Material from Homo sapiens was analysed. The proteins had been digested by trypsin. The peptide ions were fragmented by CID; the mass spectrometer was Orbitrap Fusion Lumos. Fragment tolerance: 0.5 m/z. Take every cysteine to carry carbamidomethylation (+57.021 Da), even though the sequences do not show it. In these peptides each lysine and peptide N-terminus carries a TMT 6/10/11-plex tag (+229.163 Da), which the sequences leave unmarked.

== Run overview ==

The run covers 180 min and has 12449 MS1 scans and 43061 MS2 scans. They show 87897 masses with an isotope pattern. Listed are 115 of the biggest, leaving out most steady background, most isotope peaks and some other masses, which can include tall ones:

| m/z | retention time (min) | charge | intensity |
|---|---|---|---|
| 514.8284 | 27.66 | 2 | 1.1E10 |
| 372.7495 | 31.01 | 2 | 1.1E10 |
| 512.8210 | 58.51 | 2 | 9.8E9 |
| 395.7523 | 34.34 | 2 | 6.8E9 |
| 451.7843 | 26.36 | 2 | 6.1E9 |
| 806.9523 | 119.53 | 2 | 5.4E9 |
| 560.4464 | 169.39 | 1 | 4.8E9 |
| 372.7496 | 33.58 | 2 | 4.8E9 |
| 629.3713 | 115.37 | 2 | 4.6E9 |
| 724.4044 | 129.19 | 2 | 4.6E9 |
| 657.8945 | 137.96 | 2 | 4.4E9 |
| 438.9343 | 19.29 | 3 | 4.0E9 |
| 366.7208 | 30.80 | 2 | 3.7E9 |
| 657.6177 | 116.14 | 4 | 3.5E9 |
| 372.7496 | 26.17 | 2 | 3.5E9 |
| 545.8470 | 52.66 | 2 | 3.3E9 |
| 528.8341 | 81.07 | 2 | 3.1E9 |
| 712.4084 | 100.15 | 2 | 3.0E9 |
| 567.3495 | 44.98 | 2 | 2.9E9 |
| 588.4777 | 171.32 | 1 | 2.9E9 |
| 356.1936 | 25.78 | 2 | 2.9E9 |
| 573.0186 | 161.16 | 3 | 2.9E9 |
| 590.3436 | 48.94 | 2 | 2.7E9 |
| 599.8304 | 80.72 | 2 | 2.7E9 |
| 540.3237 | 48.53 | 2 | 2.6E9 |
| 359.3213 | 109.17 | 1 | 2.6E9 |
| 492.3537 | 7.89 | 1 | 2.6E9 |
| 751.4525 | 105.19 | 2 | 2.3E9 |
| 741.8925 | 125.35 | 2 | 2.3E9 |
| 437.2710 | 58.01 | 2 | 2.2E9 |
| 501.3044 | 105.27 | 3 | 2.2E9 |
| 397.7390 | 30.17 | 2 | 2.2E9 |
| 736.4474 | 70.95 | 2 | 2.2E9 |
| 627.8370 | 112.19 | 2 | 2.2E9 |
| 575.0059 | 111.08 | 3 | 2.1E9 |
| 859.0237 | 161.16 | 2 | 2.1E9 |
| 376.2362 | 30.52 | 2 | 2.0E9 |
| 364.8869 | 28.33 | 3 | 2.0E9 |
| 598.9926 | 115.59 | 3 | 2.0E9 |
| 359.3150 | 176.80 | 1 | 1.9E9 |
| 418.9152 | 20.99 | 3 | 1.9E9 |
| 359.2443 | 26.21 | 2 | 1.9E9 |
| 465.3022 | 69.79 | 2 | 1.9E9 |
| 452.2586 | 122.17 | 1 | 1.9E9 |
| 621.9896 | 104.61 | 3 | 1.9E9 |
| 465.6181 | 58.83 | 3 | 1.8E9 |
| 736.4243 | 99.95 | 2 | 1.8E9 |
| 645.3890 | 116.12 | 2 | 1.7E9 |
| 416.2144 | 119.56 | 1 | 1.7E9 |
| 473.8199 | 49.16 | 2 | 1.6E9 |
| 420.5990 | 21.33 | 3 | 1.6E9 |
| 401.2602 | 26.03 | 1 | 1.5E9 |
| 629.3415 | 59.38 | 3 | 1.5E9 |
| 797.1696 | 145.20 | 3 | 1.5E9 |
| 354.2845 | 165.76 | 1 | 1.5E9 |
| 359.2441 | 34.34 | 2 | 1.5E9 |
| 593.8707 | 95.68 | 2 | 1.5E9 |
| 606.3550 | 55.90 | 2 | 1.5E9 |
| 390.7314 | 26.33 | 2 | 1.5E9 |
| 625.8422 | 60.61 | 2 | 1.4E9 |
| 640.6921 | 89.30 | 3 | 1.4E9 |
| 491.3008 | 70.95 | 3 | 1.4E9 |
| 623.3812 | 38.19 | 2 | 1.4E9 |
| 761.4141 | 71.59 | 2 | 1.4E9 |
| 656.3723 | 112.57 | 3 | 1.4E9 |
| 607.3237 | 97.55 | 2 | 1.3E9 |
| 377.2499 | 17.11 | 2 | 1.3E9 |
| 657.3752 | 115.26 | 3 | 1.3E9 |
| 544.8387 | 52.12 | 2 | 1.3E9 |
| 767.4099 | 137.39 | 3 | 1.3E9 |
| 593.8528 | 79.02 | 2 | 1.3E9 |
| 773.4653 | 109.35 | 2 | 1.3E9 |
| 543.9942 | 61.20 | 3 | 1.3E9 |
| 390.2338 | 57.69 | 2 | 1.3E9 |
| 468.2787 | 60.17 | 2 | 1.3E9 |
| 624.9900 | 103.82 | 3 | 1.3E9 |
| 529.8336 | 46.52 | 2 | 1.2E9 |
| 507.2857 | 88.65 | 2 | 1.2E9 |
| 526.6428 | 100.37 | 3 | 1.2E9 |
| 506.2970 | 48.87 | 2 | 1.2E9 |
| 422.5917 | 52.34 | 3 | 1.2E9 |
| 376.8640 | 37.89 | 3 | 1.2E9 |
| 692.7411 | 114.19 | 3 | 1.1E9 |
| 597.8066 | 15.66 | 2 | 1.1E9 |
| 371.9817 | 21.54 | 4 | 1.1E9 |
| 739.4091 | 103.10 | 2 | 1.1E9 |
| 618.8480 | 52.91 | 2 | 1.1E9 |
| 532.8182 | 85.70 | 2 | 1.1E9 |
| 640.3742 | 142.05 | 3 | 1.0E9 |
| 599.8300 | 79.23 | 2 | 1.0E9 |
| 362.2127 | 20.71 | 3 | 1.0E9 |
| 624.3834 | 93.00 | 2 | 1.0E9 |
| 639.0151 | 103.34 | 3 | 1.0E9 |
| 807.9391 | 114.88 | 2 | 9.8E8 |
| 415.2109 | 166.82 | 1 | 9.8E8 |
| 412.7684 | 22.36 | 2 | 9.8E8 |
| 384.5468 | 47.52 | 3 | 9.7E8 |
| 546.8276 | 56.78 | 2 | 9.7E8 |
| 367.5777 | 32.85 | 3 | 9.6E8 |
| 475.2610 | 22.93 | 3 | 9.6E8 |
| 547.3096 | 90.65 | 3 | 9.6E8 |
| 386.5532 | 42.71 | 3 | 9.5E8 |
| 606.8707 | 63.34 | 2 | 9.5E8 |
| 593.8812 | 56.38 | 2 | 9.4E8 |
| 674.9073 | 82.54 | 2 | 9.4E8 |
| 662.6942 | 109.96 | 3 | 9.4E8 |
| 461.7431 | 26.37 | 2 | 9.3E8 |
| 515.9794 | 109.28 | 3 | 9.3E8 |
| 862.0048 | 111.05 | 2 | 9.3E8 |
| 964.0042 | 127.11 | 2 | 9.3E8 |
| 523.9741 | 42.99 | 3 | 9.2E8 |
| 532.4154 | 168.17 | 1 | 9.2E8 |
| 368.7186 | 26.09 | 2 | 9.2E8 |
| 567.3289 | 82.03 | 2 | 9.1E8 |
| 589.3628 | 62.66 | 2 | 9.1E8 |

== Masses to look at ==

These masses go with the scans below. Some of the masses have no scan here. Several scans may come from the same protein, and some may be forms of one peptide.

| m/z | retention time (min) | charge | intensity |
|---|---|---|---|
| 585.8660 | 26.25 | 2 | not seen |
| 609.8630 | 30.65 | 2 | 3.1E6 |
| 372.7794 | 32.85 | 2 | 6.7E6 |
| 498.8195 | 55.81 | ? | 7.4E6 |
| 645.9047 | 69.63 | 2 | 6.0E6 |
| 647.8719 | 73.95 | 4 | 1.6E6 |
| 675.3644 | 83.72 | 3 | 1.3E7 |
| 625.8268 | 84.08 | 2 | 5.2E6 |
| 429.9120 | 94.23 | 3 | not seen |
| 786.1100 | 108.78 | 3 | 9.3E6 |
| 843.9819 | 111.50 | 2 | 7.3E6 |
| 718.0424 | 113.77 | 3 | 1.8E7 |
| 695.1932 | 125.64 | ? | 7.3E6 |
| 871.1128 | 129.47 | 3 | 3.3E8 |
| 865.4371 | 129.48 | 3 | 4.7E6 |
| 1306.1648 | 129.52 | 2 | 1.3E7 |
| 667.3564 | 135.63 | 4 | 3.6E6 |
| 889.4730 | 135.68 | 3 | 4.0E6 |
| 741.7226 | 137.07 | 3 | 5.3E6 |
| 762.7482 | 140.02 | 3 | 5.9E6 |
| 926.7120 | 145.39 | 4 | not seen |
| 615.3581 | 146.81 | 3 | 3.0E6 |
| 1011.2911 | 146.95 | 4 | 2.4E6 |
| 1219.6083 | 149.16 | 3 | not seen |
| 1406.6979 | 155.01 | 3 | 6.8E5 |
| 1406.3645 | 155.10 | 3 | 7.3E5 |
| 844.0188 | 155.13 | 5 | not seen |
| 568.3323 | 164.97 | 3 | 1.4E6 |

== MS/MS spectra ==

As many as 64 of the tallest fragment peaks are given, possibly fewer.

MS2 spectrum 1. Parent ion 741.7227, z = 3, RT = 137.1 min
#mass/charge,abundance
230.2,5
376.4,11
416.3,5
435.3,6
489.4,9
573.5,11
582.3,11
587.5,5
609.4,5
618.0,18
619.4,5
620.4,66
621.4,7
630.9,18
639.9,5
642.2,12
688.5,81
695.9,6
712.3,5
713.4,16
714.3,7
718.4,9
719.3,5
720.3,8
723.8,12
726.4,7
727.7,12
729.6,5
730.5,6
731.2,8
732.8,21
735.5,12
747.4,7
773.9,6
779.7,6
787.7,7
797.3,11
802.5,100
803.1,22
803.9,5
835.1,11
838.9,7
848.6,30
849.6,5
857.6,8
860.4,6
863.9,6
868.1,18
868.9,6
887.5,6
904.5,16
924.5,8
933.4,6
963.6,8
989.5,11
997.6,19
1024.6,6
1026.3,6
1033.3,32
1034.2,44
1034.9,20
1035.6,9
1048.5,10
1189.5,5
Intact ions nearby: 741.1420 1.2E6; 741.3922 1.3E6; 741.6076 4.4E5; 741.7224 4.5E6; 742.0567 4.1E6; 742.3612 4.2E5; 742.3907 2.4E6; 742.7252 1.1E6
Identified fragments:
mz,ion
376.4,y1
416.3,b1
489.4,y2
573.5,b7 2+
618.0,y8 2+
620.4,y3
621.4,y3 M+1
630.9,b8 2+
688.5,b9 2+
718.4,y4-NH3
719.3,y4-NH3 M+1
735.5,y4
747.4,b4
802.5,b11 2+
838.9,y12 2+
848.6,y5
849.6,y5 M+1
860.4,b5
868.1,b12 2+
904.5,y13 2+
924.5,b13 2+
963.6,y6
989.5,b6
Sequences that fit: {"WMAEIERDDIDMLK": 0.99}
Source protein: Protein lin-52 homolog (LIN52, Q52LA3)

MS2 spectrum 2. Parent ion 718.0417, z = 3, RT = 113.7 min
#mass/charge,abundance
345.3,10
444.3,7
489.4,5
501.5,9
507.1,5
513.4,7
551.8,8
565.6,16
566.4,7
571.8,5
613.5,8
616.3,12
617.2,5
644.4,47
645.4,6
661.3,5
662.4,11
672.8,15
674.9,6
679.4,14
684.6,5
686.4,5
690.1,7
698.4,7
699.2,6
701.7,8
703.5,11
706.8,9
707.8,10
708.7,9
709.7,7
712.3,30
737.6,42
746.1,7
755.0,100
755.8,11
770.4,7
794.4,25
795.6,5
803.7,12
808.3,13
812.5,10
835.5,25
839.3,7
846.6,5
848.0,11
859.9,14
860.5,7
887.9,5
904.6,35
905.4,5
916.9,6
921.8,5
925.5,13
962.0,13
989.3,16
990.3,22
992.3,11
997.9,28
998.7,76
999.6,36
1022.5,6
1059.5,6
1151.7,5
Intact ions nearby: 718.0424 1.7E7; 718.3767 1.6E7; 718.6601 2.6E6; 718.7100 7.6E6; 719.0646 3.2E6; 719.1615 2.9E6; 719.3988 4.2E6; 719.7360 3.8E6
Identified fragments:
mz,ion
345.3,b1
501.5,a3 or b5 2+
616.3,b7 2+ or a4
644.4,b4
645.4,b4 M+1
661.3,y5-H2O
662.4,y5-NH3
672.8,b8 2+
679.4,y5
712.3,p-H2O 3+
737.6,b9 2+
755.0,y10 2+
794.4,b10 2+
803.7,y11-H2O 2+
808.3,y6
812.5,y11 2+
848.0,y12 2+
859.9,b11 2+
904.6,y13 2+
925.5,b12 2+
1022.5,y8
1151.7,y9
Sequences that fit: {"DLADKETLENMMQR": 0.99}
Source protein: Citron Rho-interacting kinase (CIT, O14578)

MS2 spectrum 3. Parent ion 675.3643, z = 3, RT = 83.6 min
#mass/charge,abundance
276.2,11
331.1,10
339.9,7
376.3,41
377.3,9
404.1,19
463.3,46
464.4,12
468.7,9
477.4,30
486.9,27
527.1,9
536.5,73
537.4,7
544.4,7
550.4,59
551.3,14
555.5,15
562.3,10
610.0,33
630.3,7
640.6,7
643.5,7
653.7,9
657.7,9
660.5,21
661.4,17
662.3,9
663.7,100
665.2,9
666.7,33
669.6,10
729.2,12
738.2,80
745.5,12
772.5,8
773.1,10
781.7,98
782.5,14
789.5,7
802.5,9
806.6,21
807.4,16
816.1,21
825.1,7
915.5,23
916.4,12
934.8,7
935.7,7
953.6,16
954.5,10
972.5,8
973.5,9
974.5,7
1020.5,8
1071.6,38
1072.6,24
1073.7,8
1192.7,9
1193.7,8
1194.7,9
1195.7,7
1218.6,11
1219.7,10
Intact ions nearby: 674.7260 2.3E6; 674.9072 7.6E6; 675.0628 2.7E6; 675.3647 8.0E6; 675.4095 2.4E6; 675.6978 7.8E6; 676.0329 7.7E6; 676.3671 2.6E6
Identified fragments:
mz,ion
339.9,y4 2+
376.3,y1
377.3,y1 M+1
463.3,y2
464.4,y2 M+1
477.4,y6 2+
486.9,b8 2+
536.5,b9 2+
550.4,y3
551.3,y3 M+1
555.5,y8 2+
610.0,b10 2+
640.6,y10 2+
669.6,p-H2O 3+
729.2,b12-H2O 2+
738.2,b12 2+
745.5,b5
772.5,b13-H2O 2+
781.7,b13 2+
789.5,y5-NH3
802.5,b6
806.6,y5
816.1,b14-H2O 2+
915.5,b7
916.4,b7 M+1
953.6,y6
972.5,b8
1071.6,b9
1072.6,b9 M+1
1218.6,b10
1219.7,b10 M+1
Sequences that fit: {"QSNGEGIGVFQQSSK": 0.99}
Source protein: Solute carrier family 15 member 4 (SLC15A4, Q8N697)

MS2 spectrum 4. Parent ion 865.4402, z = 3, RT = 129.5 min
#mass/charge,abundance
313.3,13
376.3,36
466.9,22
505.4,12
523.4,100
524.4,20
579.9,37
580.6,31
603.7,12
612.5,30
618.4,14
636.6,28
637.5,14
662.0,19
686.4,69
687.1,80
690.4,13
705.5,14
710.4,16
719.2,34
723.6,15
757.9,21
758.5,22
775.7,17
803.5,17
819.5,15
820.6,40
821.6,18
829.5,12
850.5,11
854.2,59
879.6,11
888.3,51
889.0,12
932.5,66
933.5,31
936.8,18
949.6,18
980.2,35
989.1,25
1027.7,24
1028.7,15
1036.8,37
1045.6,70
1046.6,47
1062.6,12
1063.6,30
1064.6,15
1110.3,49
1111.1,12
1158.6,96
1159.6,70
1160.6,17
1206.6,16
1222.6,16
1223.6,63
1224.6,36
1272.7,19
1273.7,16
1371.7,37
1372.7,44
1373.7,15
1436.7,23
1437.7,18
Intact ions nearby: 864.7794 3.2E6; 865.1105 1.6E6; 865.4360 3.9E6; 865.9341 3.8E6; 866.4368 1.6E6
Identified fragments:
mz,ion
376.3,y1
505.4,y2-H2O
523.4,y2
524.4,y2 M+1
612.5,y8 2+
618.4,y3-H2O
662.0,y9 2+
686.4,b10 2+
690.4,b4
705.5,y4-H2O
719.2,y10 2+
723.6,y4
775.7,y11 2+
803.5,b5 or y5-NH3
820.6,y5
821.6,y5 M+1
888.3,b13 2+
932.5,b6
933.5,b6 M+1
936.8,b14 2+
949.6,y6
980.2,b15 2+
1027.7,b16-H2O 2+
1036.8,b16 2+
1045.6,b7
1046.6,b7 M+1
1063.6,y7
1064.6,y7 M+1
1110.3,b17 2+
1158.6,b8
1159.6,b8 M+1
1206.6,y8-NH3
1223.6,y8
1224.6,y8 M+1
1272.7,b9
1273.7,b9 M+1
1371.7,b10
1436.7,y10
1437.7,y10 M+1
Sequences that fit: {"GQCDLELINVCNEN[-17.0265]SLFK": 0.70}
Source protein: Clathrin heavy chain 1 (CLTC, Q00610), if the peptide is right

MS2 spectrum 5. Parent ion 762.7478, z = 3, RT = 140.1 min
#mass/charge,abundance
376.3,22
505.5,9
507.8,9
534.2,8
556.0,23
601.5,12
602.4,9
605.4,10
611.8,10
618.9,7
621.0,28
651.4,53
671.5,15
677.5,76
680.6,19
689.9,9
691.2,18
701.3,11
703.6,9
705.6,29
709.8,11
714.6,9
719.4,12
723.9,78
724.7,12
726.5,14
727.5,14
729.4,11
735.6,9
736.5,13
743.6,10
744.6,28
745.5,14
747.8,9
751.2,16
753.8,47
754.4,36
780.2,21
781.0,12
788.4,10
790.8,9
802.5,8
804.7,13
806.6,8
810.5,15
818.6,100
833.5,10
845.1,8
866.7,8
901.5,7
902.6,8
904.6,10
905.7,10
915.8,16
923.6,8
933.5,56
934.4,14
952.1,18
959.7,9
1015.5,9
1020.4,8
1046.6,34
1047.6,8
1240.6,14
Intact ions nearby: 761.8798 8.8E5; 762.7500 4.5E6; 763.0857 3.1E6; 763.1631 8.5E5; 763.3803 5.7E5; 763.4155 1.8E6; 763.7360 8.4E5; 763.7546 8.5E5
Identified fragments:
mz,ion
507.8,y9 2+
621.0,y11 2+
651.4,y6
677.5,y12 2+
705.6,b10 2+
719.4,b4
723.9,b17 3+
818.6,b12 2+
923.6,b14 2+
933.5,b6
934.4,b6 M+1
952.1,b15 2+
1020.4,b16 2+
1046.6,b7
1047.6,b7 M+1
1240.6,y11
Sequences that fit: {"DVFQVDIPEHLIPLGHEV": 0.99}
Source protein: Protein EOLA1 (EOLA1, Q8TE69) (or a close relative)

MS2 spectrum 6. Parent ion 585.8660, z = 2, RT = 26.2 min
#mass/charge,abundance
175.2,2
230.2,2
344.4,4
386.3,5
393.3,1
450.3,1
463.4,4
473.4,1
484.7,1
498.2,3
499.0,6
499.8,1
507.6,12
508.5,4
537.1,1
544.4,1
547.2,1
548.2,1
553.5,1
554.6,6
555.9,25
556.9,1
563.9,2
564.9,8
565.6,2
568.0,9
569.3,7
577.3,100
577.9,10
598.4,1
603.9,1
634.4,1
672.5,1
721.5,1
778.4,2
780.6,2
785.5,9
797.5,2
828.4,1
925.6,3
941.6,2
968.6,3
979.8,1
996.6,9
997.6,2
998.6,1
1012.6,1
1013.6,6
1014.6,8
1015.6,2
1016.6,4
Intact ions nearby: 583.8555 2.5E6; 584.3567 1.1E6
Identified fragments:
mz,ion
175.2,y1
386.3,b1
577.3,p-H2O 2+
785.5,y7
797.5,b5
925.6,b6
968.6,a7
996.6,b7
997.6,b7 M+1
Sequences that fit: {"RLQAVQAR": 0.99}
Source protein: E3 ubiquitin-protein ligase HUWE1 (HUWE1, Q7Z6Z7)

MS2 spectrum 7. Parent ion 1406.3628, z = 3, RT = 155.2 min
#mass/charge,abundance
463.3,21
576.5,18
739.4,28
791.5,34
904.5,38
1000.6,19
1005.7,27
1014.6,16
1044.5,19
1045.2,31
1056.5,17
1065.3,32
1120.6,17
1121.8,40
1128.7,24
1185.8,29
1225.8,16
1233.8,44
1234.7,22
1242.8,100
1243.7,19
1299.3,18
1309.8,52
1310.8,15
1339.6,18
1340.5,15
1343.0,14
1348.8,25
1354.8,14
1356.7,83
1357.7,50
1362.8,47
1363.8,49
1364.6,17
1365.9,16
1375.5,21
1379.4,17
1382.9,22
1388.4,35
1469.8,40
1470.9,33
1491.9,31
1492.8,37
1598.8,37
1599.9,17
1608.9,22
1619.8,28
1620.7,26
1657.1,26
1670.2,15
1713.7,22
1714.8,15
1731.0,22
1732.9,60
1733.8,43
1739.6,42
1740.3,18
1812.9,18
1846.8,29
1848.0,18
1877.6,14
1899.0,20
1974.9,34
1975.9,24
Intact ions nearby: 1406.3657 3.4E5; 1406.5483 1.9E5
Identified fragments:
mz,ion
463.3,y2
576.5,y3
739.4,y4
791.5,b5
904.5,b6
1000.6,y6
1014.6,y15 2+
1044.5,b16 2+
1065.3,y16 2+
1120.6,b8
1121.8,y17 2+
1128.7,y7
1185.8,y18 2+
1233.8,b9 or y19-H2O 2+
1242.8,y19 2+ or y8
1299.3,y20 2+
1309.8,b21 2+
1339.6,y9-NH3
1340.5,y9-NH3 M+1
1356.7,y9
1357.7,y9 M+1
1362.8,b10
1469.8,y10
1470.9,y10 M+1
1491.9,b11
1598.8,y11
1599.9,y11 M+1
1608.9,b26 2+
1619.8,b12
1620.7,b12 M+1
1657.1,y26 2+ or b27-H2O 2+
1713.7,y27 2+
1732.9,b13
1733.8,b13 M+1
1739.6,b28 2+
1846.8,b14
1848.0,b14 M+1
1877.6,b30 2+
1899.0,y14
1974.9,b15
1975.9,b15 M+1
Sequences that fit: {"NSCTVITDLEEQLNQLTEDNAELNNQNFYLSK picked at isotope +1": 0.95}
Source protein: Citron Rho-interacting kinase (CIT, O14578)

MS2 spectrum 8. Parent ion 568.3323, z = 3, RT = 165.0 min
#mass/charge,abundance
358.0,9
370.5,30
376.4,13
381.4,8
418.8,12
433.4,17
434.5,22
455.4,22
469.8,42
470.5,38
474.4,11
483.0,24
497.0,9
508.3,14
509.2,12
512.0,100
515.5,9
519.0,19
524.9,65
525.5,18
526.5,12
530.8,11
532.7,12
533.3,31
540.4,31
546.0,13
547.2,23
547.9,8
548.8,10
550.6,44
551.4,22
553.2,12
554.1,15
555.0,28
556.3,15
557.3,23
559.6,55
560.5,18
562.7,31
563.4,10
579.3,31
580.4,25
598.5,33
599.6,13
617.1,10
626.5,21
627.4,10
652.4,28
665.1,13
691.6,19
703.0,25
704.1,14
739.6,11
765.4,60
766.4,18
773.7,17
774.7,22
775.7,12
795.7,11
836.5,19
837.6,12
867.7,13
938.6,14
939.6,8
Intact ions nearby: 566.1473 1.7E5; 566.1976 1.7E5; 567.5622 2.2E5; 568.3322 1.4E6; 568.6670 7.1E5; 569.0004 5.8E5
Identified fragments:
mz,ion
418.8,y7 2+
434.5,b6 2+
469.8,b7 2+
483.0,y8 2+
508.3,y4
579.3,y5
598.5,b9 2+
626.5,b4
627.4,b4 M+1
691.6,b11 2+
739.6,b5
765.4,y6
766.4,y6 M+1
836.5,y7
837.6,y7 M+1
867.7,b6
938.6,b7
939.6,b7 M+1
Sequences that fit: {"VLALIQAWADAFR": 0.99}
Source protein: TOM1-like protein 2 (TOM1L2, Q6ZVM7)

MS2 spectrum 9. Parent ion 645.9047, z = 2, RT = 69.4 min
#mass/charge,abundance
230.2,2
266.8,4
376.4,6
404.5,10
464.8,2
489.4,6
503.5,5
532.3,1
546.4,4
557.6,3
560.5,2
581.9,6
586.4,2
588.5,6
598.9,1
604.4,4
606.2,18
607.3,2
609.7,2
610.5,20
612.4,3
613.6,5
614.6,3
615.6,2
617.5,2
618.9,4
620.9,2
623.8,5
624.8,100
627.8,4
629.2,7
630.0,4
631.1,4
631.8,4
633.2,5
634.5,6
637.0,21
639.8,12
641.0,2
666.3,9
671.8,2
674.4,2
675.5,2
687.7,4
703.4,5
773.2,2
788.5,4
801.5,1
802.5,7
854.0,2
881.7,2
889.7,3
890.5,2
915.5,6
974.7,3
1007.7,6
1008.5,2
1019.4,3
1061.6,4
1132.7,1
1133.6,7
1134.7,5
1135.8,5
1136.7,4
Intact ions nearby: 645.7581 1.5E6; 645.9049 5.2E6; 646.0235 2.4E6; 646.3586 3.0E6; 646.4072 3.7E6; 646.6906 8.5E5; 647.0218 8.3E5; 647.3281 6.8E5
Identified fragments:
mz,ion
376.4,y1
489.4,y2
588.5,y3
604.4,b4
637.0,p-H2O 2+
687.7,y4
703.4,b5
788.5,y5
802.5,b6
915.5,b7
974.7,y7
Sequences that fit: {"SGETVVLK": 0.99}
Source protein: Probable JmjC domain-containing histone demethylation protein 2C (JMJD1C, Q15652)

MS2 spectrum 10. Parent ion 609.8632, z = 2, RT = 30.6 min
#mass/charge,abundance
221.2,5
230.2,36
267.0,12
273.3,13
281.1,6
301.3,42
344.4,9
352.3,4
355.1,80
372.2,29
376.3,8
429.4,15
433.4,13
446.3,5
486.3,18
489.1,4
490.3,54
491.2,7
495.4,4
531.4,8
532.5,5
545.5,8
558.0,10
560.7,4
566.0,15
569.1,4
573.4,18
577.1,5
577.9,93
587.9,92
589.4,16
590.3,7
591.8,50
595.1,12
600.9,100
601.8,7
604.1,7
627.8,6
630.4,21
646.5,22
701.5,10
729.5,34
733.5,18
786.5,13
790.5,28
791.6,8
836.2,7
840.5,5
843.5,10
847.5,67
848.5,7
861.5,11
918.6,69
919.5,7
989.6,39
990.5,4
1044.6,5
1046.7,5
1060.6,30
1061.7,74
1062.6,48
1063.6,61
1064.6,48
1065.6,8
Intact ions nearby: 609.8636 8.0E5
Identified fragments:
mz,ion
273.3,a1
301.3,b1
344.4,a2
372.2,b2
376.3,y1
429.4,b3
433.4,y2
486.3,b4
490.3,y3
491.2,y3 M+1
573.4,b5
589.4,y4
590.3,y4 M+1
600.9,p-H2O 2+
630.4,b6
646.5,y5
701.5,a7
729.5,b7
733.5,y6
786.5,b8
790.5,y7
791.6,y7 M+1
843.5,b9
847.5,y8
848.5,y8 M+1
918.6,y9
919.5,y9 M+1
Sequences that fit: {"AAGGSGVGGK": 0.99}
Source protein: Ribosome biogenesis protein NOP53 (NOP53, Q9NZM5)

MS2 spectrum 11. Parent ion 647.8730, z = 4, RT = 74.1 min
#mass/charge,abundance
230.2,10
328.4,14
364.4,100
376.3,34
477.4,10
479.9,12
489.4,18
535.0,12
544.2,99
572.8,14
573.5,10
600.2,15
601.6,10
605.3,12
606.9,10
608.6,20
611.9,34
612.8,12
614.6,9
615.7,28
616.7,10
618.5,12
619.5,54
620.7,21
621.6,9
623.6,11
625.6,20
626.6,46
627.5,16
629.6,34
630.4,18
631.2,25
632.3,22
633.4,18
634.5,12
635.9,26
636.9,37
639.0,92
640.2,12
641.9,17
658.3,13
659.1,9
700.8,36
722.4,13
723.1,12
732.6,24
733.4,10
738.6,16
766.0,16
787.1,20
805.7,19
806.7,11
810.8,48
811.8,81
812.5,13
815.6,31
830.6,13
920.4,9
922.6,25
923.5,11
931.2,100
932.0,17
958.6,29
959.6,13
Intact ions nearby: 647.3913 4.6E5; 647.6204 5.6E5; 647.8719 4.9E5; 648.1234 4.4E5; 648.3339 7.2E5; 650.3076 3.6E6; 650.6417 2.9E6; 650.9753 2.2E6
Identified fragments:
mz,ion
364.4,b4 2+
376.3,y1
489.4,y2
544.2,b10 3+
572.8,b8 2+
618.5,y3
619.5,b12 3+
636.9,b9 2+
700.8,b14 3+
722.4,y8 2+
732.6,y4
733.4,y4 M+1
787.1,y9 2+
815.6,b10 2+
830.6,y10 2+
931.2,y12 2+
958.6,y6
959.6,y6 M+1
Sequences that fit: {"RIIDNSSEQKPENELK picked at isotope +1": 0.99}
Source protein: Probable JmjC domain-containing histone demethylation protein 2C (JMJD1C, Q15652)

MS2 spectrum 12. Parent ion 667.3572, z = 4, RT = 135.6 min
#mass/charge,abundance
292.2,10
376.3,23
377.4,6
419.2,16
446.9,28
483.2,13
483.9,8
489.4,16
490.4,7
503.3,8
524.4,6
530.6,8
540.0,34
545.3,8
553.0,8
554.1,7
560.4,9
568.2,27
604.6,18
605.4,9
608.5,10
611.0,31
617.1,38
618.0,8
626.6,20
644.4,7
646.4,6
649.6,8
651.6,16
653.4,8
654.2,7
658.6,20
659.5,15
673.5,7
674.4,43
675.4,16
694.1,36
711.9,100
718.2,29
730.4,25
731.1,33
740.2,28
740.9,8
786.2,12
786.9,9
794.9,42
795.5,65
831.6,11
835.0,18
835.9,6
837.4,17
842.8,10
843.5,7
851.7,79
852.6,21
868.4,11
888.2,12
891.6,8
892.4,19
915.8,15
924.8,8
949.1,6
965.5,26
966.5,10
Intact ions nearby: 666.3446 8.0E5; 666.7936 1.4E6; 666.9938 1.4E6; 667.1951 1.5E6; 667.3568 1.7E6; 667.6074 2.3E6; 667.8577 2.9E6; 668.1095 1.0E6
Identified fragments:
mz,ion
376.3,y1
377.4,y1 M+1
446.9,y5 2+
503.3,y6 2+
530.6,y11 3+
540.0,b7 2+
545.3,b3
553.0,y7 2+
611.0,y13 3+
617.1,y8 2+
646.4,a4
673.5,y9 2+
674.4,b4
675.4,b4 M+1
718.2,b10 2+
730.4,y10 2+
794.9,y11 2+
831.6,b12 2+
837.4,b5
851.7,y12 2+
888.2,b13 2+
892.4,y5
915.8,y13 2+
965.5,b6
966.5,b6 M+1
Sequences that fit: {"SDLEYQLENIQVLYSHEK": 0.99}
Source protein: Citron Rho-interacting kinase (CIT, O14578)

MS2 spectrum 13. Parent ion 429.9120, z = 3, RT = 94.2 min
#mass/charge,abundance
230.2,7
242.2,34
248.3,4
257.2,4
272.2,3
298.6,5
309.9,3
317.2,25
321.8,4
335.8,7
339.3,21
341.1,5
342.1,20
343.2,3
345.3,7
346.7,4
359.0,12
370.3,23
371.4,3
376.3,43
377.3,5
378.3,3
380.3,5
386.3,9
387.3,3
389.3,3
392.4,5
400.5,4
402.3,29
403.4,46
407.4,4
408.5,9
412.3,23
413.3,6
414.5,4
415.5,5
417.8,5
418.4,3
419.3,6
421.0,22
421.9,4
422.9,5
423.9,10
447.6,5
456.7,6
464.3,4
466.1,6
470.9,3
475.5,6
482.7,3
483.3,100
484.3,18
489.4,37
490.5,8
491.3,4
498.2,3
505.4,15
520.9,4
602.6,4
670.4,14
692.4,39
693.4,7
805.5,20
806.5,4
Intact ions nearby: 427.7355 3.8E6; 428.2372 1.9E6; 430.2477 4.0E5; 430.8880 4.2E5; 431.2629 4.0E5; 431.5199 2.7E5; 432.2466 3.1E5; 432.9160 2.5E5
Identified fragments:
mz,ion
242.2,y4 2+
272.2,y2
386.3,y3
387.3,y3 M+1
403.4,b5 2+
423.9,p-H2O 3+
464.3,b2
483.3,y4
484.3,y4 M+1
692.4,b4
693.4,b4 M+1
805.5,b5
806.5,b5 M+1
Sequences that fit: {"AYLDIPNPR": 0.90}
Source protein: Citron Rho-interacting kinase (CIT, O14578)

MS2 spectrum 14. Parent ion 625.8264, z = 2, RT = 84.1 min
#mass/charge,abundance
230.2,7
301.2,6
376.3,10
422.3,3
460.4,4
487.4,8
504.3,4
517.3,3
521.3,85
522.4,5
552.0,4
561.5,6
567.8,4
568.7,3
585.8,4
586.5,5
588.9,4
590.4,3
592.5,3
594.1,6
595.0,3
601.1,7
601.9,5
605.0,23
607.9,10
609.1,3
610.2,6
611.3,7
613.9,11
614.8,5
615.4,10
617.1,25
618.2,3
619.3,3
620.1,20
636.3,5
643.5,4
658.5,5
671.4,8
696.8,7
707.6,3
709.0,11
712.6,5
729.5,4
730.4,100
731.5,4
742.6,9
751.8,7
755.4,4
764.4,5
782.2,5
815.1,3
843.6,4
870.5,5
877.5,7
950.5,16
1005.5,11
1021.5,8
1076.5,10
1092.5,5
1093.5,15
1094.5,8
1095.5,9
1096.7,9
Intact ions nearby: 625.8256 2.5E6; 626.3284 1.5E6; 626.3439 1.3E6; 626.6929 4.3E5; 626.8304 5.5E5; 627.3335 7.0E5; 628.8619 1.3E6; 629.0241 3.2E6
Identified fragments:
mz,ion
301.2,b1
487.4,b2
504.3,y4-NH3
521.3,y4
522.4,y4 M+1
615.4,b3
617.1,p-H2O 2+
619.3,y5-NH3
636.3,y5
730.4,b4
731.5,b4 M+1
764.4,y6
877.5,b5
950.5,y7
1005.5,b6
1076.5,b7
Sequences that fit: {"AWQDFQAR": 0.99}
Source protein: Ras and EF-hand domain-containing protein (RASEF, Q8IZ41)

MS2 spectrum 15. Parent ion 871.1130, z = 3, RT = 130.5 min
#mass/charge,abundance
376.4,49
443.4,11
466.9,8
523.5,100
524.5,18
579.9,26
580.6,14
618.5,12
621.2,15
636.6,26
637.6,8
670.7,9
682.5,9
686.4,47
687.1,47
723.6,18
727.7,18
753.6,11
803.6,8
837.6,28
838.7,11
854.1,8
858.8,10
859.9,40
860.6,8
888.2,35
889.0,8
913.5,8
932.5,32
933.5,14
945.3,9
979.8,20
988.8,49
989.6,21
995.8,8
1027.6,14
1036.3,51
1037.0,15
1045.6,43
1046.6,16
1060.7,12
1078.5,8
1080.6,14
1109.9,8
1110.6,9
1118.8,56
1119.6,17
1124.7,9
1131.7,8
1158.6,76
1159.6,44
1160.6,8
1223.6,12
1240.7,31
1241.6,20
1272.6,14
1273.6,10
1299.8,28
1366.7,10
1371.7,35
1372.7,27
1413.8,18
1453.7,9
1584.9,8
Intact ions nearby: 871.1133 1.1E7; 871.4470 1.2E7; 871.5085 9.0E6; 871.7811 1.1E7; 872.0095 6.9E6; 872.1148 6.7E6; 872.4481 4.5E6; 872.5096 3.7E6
Identified fragments:
mz,ion
376.4,y1
466.9,b6 2+
523.5,y2
524.5,y2 M+1
618.5,y3-H2O
621.2,y8 2+
636.6,y3
637.6,y3 M+1
670.7,y9 2+
686.4,b10 2+
723.6,y4
727.7,y10 2+
803.6,b5
837.6,y5
838.7,y5 M+1
888.2,b13 2+
932.5,b6
933.5,b6 M+1
945.3,b14 2+
988.8,b15 2+
1027.6,b7-H2O
1036.3,b16-H2O 2+
1045.6,b7
1046.6,b7 M+1
1080.6,y7
1109.9,b17-H2O 2+
1118.8,b17 2+
1158.6,b8
1159.6,b8 M+1
1223.6,y8-NH3
1240.7,y8
1241.6,y8 M+1
1272.6,b9
1273.6,b9 M+1
1371.7,b10
1372.7,b10 M+1
1453.7,y10
Sequences that fit: {"GQCDLELINVCNENSLFK": 0.99}
Source protein: Clathrin heavy chain 1 (CLTC, Q00610)

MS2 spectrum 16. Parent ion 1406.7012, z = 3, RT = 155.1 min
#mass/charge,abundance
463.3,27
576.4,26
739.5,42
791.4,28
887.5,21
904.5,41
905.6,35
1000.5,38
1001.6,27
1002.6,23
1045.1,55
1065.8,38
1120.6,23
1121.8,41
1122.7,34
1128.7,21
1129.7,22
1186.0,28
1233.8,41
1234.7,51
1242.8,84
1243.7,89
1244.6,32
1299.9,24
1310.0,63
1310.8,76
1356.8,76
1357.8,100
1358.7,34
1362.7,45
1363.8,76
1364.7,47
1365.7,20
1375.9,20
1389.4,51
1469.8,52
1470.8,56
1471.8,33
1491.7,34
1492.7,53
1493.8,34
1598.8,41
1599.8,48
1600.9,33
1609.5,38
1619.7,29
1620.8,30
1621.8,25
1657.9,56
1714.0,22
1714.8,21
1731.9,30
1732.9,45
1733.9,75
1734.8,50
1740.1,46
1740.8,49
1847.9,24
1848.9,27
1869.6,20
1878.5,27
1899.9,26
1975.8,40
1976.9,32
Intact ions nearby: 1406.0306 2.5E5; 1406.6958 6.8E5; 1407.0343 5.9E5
Identified fragments:
mz,ion
463.3,y2
576.4,y3
739.5,y4
791.4,b5
887.5,b6-NH3
904.5,b6
1000.5,y6
1001.6,y6 M+1
1045.1,b16 2+
1120.6,b8
1121.8,y17 2+
1128.7,y7
1186.0,y18 2+
1233.8,b9
1242.8,y8
1299.9,y20 2+
1310.0,b21 2+
1356.8,y9
1362.7,b10
1363.8,y21 2+
1469.8,y10
1470.8,y10 M+1
1491.7,b11
1492.7,y23 2+
1598.8,y11
1599.8,y11 M+1
1609.5,b26 2+
1619.7,b12
1620.8,b12 M+1
1714.0,y27 2+
1732.9,b13
1740.1,b28 2+
1847.9,b14
1848.9,b14 M+1
Sequences that fit: {"NSCTVITDLEEQLN[+0.9840]QLTEDNAELNNQNFYLSK picked at isotope +1": 0.30, "NSCTVITDLEEQLNQLTEDNAELN[+0.9840]NQNFYLSK picked at isotope +1": 0.15, "NSCTVITDLEEQLNQLTEDNAELNN[+0.9840]QNFYLSK picked at isotope +1": 0.15, "NSCTVITDLEEQLNQLTEDN[+0.9840]AELNNQNFYLSK picked at isotope +1": 0.10}
Source protein: Citron Rho-interacting kinase (CIT, O14578), if the peptide is right

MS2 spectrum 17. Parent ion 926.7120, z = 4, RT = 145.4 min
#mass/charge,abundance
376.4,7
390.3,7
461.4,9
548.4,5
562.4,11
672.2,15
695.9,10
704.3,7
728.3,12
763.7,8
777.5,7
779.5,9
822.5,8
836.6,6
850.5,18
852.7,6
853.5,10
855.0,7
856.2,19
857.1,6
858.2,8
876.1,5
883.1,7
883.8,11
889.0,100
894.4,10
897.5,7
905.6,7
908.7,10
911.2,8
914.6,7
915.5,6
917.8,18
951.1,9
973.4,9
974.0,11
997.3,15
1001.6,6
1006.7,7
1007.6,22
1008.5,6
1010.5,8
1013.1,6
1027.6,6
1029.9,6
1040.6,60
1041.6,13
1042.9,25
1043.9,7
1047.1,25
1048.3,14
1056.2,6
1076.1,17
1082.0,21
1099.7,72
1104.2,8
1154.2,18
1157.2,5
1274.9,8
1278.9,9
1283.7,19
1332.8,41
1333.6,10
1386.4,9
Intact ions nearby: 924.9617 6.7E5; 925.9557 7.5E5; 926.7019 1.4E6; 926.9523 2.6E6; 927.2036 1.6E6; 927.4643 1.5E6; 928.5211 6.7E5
Identified fragments:
mz,ion
997.3,b15 2+
1001.6,b8-H2O
1040.6,y10
1041.6,y10 M+1
1076.1,y17 2+
1154.2,b18 2+
1278.9,y20 2+
1332.8,b19 2+
Sequences that fit: {"AALMFANAEEEFFYEEQGKPEVLGGPDTR": 0.90}
Source protein: Isoform 2 of BRCA2 and CDKN1A-interacting protein (BCCIP, Q9P287-2) (or a close relative)

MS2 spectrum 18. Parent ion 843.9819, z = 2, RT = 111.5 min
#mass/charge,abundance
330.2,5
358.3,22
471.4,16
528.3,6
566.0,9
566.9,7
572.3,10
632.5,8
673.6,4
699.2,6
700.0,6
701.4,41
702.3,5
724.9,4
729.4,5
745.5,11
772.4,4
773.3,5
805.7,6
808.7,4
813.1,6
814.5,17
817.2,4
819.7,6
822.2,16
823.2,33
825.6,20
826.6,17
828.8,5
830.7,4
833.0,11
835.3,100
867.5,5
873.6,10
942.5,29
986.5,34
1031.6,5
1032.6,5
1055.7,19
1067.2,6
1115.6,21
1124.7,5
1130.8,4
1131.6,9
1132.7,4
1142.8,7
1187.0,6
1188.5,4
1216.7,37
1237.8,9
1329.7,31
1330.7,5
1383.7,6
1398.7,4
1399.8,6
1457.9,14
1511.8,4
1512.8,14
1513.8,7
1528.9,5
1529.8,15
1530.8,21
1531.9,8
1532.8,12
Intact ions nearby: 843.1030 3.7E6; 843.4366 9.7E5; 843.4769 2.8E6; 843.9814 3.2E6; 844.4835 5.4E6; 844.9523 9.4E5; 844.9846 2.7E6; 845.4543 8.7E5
Identified fragments:
mz,ion
330.2,a1
358.3,b1
471.4,b2
528.3,y4-NH3
572.3,b3
632.5,y5
701.4,b4
702.3,b4 M+1
745.5,y6
814.5,b5
835.3,p-H2O 2+
873.6,y7
942.5,b6
986.5,y8
1055.7,b7
1115.6,y9
1124.7,b8-H2O
1142.8,b8
1216.7,y10
1237.8,b9-H2O
1329.7,y11
1330.7,y11 M+1
1383.7,b10
1512.8,b11
1513.8,b11 M+1
Sequences that fit: {"QLTELQLSLQER": 0.99}
Source protein: Citron Rho-interacting kinase (CIT, O14578)

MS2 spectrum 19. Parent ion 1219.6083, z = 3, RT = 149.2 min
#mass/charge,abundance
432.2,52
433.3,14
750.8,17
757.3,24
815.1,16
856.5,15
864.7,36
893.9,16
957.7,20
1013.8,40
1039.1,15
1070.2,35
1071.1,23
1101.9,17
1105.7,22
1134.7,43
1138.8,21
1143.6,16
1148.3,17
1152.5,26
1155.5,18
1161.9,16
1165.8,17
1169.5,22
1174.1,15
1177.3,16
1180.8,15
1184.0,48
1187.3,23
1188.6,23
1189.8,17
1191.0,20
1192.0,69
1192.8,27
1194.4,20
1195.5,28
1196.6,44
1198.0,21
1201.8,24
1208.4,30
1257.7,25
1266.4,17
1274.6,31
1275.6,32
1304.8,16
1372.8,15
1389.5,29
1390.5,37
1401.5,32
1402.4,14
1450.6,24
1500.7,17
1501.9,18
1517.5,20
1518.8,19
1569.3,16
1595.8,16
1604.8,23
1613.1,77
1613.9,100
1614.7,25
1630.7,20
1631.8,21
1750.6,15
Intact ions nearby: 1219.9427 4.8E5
Identified fragments:
mz,ion
432.2,b2
433.3,b2 M+1
757.3,y5
856.5,y6
893.9,b13 2+
957.7,b14 2+
1013.8,b15 2+
1134.7,b17 2+
1143.6,y9 or y19 2+
1192.0,b18 2+
1194.4,y20 2+
1257.7,b19 2+
1274.6,y10
1389.5,y11
1401.5,b22 2+
1450.6,b23 2+
1500.7,b10
1517.5,y12
1613.1,y26 2+
1630.7,y13
1631.8,y13 M+1
Sequences that fit: {"SDPKPGVMTQ[+0.9840]EVGQLLQDMGDDVYQQYR": 0.35, "SDPKPGVMTQEVGQLLQDMGDDVYQQYR picked at isotope +1": 0.25, "SDPKPGVMTQEVGQ[+0.9840]LLQDMGDDVYQQYR": 0.20, "SDPKPGVMTQEVGQLLQ[+0.9840]DMGDDVYQQYR": 0.10}
Source protein: E3 ubiquitin-protein ligase HUWE1 (HUWE1, Q7Z6Z7)

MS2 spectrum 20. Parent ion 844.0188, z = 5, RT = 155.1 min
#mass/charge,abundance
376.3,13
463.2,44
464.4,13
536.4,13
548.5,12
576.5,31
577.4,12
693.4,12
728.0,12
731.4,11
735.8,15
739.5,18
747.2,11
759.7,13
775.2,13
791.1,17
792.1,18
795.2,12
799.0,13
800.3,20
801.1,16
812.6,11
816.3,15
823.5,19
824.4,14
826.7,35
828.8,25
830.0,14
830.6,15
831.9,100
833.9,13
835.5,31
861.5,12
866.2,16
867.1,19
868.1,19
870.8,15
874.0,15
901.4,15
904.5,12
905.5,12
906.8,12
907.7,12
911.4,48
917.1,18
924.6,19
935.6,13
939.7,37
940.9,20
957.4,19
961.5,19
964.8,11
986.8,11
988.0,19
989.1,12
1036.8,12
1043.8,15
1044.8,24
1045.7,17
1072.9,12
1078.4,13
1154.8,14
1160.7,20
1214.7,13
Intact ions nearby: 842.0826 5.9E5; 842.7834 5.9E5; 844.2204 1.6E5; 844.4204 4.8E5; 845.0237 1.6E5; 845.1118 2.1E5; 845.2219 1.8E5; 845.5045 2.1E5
Identified fragments:
mz,ion
376.3,y1
463.2,y2
464.4,y2 M+1
576.5,y3
577.4,y3 M+1
739.5,y4
835.5,y12 2+
904.5,b6
1044.8,b16 2+
Sequences that fit: {"NSCTVITDLEEQLNQLTEDNAELNNQNFYLSK": 0.90}
Source protein: Citron Rho-interacting kinase (CIT, O14578)

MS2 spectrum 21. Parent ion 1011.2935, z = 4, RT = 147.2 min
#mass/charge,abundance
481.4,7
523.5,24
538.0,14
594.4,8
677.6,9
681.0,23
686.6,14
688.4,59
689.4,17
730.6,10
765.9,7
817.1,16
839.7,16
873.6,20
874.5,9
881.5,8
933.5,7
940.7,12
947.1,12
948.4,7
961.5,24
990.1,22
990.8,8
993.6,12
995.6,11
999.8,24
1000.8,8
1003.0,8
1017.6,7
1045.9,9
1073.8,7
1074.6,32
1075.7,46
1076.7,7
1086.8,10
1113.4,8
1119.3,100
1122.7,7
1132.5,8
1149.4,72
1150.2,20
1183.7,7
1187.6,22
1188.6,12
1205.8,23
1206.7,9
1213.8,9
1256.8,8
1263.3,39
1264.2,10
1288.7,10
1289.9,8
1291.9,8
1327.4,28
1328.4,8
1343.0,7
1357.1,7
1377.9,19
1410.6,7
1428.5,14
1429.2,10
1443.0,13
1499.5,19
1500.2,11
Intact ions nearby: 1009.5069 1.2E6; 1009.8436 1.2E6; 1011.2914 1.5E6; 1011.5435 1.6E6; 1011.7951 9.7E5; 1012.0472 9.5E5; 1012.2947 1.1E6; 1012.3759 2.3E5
Identified fragments:
mz,ion
481.4,b7 2+
523.5,y5 2+
688.4,y4
689.4,y4 M+1
730.6,y9 2+
765.9,y10 2+
839.7,y11 2+
933.5,a7
947.1,b15 2+
961.5,b7
1045.9,y5
1074.6,b8
1075.7,y15 2+
1149.4,y16 2+
1187.6,b9
1188.6,b9 M+1
1205.8,y17 2+
1213.8,y28 3+
1256.8,b20 2+
1263.3,y18 2+
1288.7,b10
1289.9,b10 M+1
1327.4,y19 2+
1343.0,b22 2+
1377.9,y20 2+
1428.5,y21 2+
1443.0,b24 2+ or y9-NH3
1499.5,b25 2+
Sequences that fit: {"SSSQQDVILTTQDIFEDDIFATEAIKPSQK": 0.99}
Source protein: WASH complex subunit 2C (WASHC2C, Q9Y4E1)

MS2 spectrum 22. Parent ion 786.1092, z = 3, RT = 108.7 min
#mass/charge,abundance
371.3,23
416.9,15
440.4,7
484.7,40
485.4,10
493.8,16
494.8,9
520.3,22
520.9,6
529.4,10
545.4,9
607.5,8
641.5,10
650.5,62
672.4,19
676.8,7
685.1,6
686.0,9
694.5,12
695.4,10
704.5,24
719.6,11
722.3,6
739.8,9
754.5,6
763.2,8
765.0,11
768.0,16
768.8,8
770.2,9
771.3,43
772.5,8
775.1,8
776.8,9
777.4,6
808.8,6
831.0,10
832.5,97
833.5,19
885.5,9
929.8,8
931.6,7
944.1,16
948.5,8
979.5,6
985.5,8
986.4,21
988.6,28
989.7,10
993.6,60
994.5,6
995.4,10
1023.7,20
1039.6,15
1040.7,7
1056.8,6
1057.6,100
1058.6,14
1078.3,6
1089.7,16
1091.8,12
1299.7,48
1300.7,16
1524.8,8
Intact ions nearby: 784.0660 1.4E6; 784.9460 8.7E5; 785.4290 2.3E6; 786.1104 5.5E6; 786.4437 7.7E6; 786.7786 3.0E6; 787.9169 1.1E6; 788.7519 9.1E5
Identified fragments:
mz,ion
371.3,y3
416.9,y7 2+
493.8,b7 2+
529.4,y15 3+ or b8 2+
545.4,y10 2+
607.5,y5
641.5,y12-H2O 2+
650.5,y12 2+
672.4,b4
685.1,b11 2+
686.0,y13 2+
704.5,b12-H2O 2+
763.2,b13 2+
771.3,b5
772.5,b5 M+1
832.5,y7
833.5,y7 M+1
885.5,b6
931.6,y8
944.1,b16 2+
986.4,b7
988.6,y9
989.7,y9 M+1
993.6,b17 2+
1039.6,b8-H2O
1040.7,b8-H2O M+1
1057.6,b8
1058.6,b8 M+1
1089.7,y10
1091.8,b19 2+
1299.7,y12
1300.7,y12 M+1
1524.8,b13
Sequences that fit: {"AEELVNTAPLTGVPQHVPVR": 0.99}
Source protein: Transmembrane protein 132A (TMEM132A, Q24JP5)

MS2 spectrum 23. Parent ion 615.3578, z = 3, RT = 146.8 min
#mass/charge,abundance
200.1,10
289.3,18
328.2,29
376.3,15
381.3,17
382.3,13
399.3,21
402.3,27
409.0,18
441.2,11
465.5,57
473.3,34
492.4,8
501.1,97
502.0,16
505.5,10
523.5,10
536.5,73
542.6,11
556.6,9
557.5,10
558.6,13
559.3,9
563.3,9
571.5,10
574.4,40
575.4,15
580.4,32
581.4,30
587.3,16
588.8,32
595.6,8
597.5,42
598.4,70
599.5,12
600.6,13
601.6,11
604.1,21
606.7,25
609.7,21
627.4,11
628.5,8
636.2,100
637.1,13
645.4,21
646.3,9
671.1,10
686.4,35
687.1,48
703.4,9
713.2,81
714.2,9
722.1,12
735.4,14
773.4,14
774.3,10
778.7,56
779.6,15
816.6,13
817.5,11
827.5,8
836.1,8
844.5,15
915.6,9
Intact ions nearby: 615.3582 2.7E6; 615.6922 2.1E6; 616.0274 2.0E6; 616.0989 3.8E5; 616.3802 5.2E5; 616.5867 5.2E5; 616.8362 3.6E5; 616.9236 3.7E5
Identified fragments:
mz,ion
289.3,y2 or a1
402.3,y3
473.3,y4
501.1,b8 2+
536.5,b9 2+
571.5,y11 2+
574.4,y5
575.4,y5 M+1
600.6,b10 2+
609.7,p-H2O 3+
636.2,b11 2+
645.4,y6
646.3,y6 M+1
686.4,b12 2+
703.4,b5
713.2,b13-H2O 2+
722.1,b13 2+
773.4,y7
778.7,b14 2+
816.6,b6
844.5,y8
915.6,y9
Sequences that fit: {"SMLAALIAAQATALNR": 0.99}
Source protein: Ribonucleoprotein PTB-binding 1 (RAVER1, Q8IY67)

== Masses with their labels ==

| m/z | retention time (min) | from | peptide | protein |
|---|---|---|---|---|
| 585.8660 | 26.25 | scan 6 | RLQAVQAR | HUWE1 |
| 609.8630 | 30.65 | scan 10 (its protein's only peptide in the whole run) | AAGGSGVGGK | NOP53 (rests on one peptide) |
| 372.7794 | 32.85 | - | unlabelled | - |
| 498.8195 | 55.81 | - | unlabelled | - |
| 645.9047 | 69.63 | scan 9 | SGETVVLK | JMJD1C |
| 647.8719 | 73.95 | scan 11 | RIIDNSSEQKPENELK picked at isotope +1 | JMJD1C |
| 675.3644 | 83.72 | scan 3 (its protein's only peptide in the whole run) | QSNGEGIGVFQQSSK | SLC15A4 (rests on one peptide) |
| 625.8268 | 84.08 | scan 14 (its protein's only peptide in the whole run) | AWQDFQAR | RASEF (rests on one peptide) |
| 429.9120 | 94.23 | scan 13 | AYLDIPNPR | CIT |
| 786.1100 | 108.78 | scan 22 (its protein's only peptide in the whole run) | AEELVNTAPLTGVPQHVPVR | TMEM132A (rests on one peptide) |
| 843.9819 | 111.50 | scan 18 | QLTELQLSLQER | CIT |
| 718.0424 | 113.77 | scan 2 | DLADKETLENMMQR | CIT |
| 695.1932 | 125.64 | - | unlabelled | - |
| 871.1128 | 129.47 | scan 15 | GQCDLELINVCNENSLFK | CLTC |
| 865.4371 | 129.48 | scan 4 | GQCDLELINVCNEN[-17.0265]SLFK (uncertain) | CLTC, if the peptide is right |
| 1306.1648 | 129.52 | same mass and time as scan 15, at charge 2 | GQCDLELINVCNENSLFK | CLTC |
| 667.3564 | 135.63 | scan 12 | SDLEYQLENIQVLYSHEK | CIT |
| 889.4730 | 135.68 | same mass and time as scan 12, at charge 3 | SDLEYQLENIQVLYSHEK | CIT |
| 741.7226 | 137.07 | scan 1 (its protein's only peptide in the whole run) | WMAEIERDDIDMLK | LIN52 (rests on one peptide) |
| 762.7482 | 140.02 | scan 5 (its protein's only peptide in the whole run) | DVFQVDIPEHLIPLGHEV | EOLA1 (or a close relative) (rests on one peptide) |
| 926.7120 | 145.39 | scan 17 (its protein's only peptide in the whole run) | AALMFANAEEEFFYEEQGKPEVLGGPDTR | BCCIP (or a close relative) (rests on one peptide) |
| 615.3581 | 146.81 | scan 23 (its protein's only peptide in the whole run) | SMLAALIAAQATALNR | RAVER1 (rests on one peptide) |
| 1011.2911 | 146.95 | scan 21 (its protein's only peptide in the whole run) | SSSQQDVILTTQDIFEDDIFATEAIKPSQK | WASHC2C (rests on one peptide) |
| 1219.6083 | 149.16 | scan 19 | SDPKPGVMTQ[+0.9840]EVGQLLQDMGDDVYQQYR (modification uncertain) | HUWE1 |
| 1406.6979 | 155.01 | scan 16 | NSCTVITDLEEQLN[+0.9840]QLTEDNAELNNQNFYLSK picked at isotope +1 (only a guess) | CIT, if the peptide is right |
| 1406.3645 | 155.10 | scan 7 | NSCTVITDLEEQLNQLTEDNAELNNQNFYLSK picked at isotope +1 | CIT |
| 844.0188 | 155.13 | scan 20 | NSCTVITDLEEQLNQLTEDNAELNNQNFYLSK | CIT |
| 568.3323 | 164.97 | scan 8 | VLALIQAWADAFR | TOM1L2 |

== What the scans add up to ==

- Scans 2, 7, 12, 13, 18 and 20: 5 peptides of Citron Rho-interacting kinase (CIT, O14578). These scans cover residues 735-748, 875-886, 941-972, 1192-1209 and 1864-1872 of its 2027 residues. Scan 16 may belong here too.
- Scans 6 and 19: 2 peptides of E3 ubiquitin-protein ligase HUWE1 (HUWE1, Q7Z6Z7). These scans cover residues 273-280 and 1965-1992 of its 4374 residues.
- Scans 9 and 11: 2 peptides of Probable JmjC domain-containing histone demethylation protein 2C (JMJD1C, Q15652). These scans cover residues 387-402 and 2253-2260 of its 2540 residues.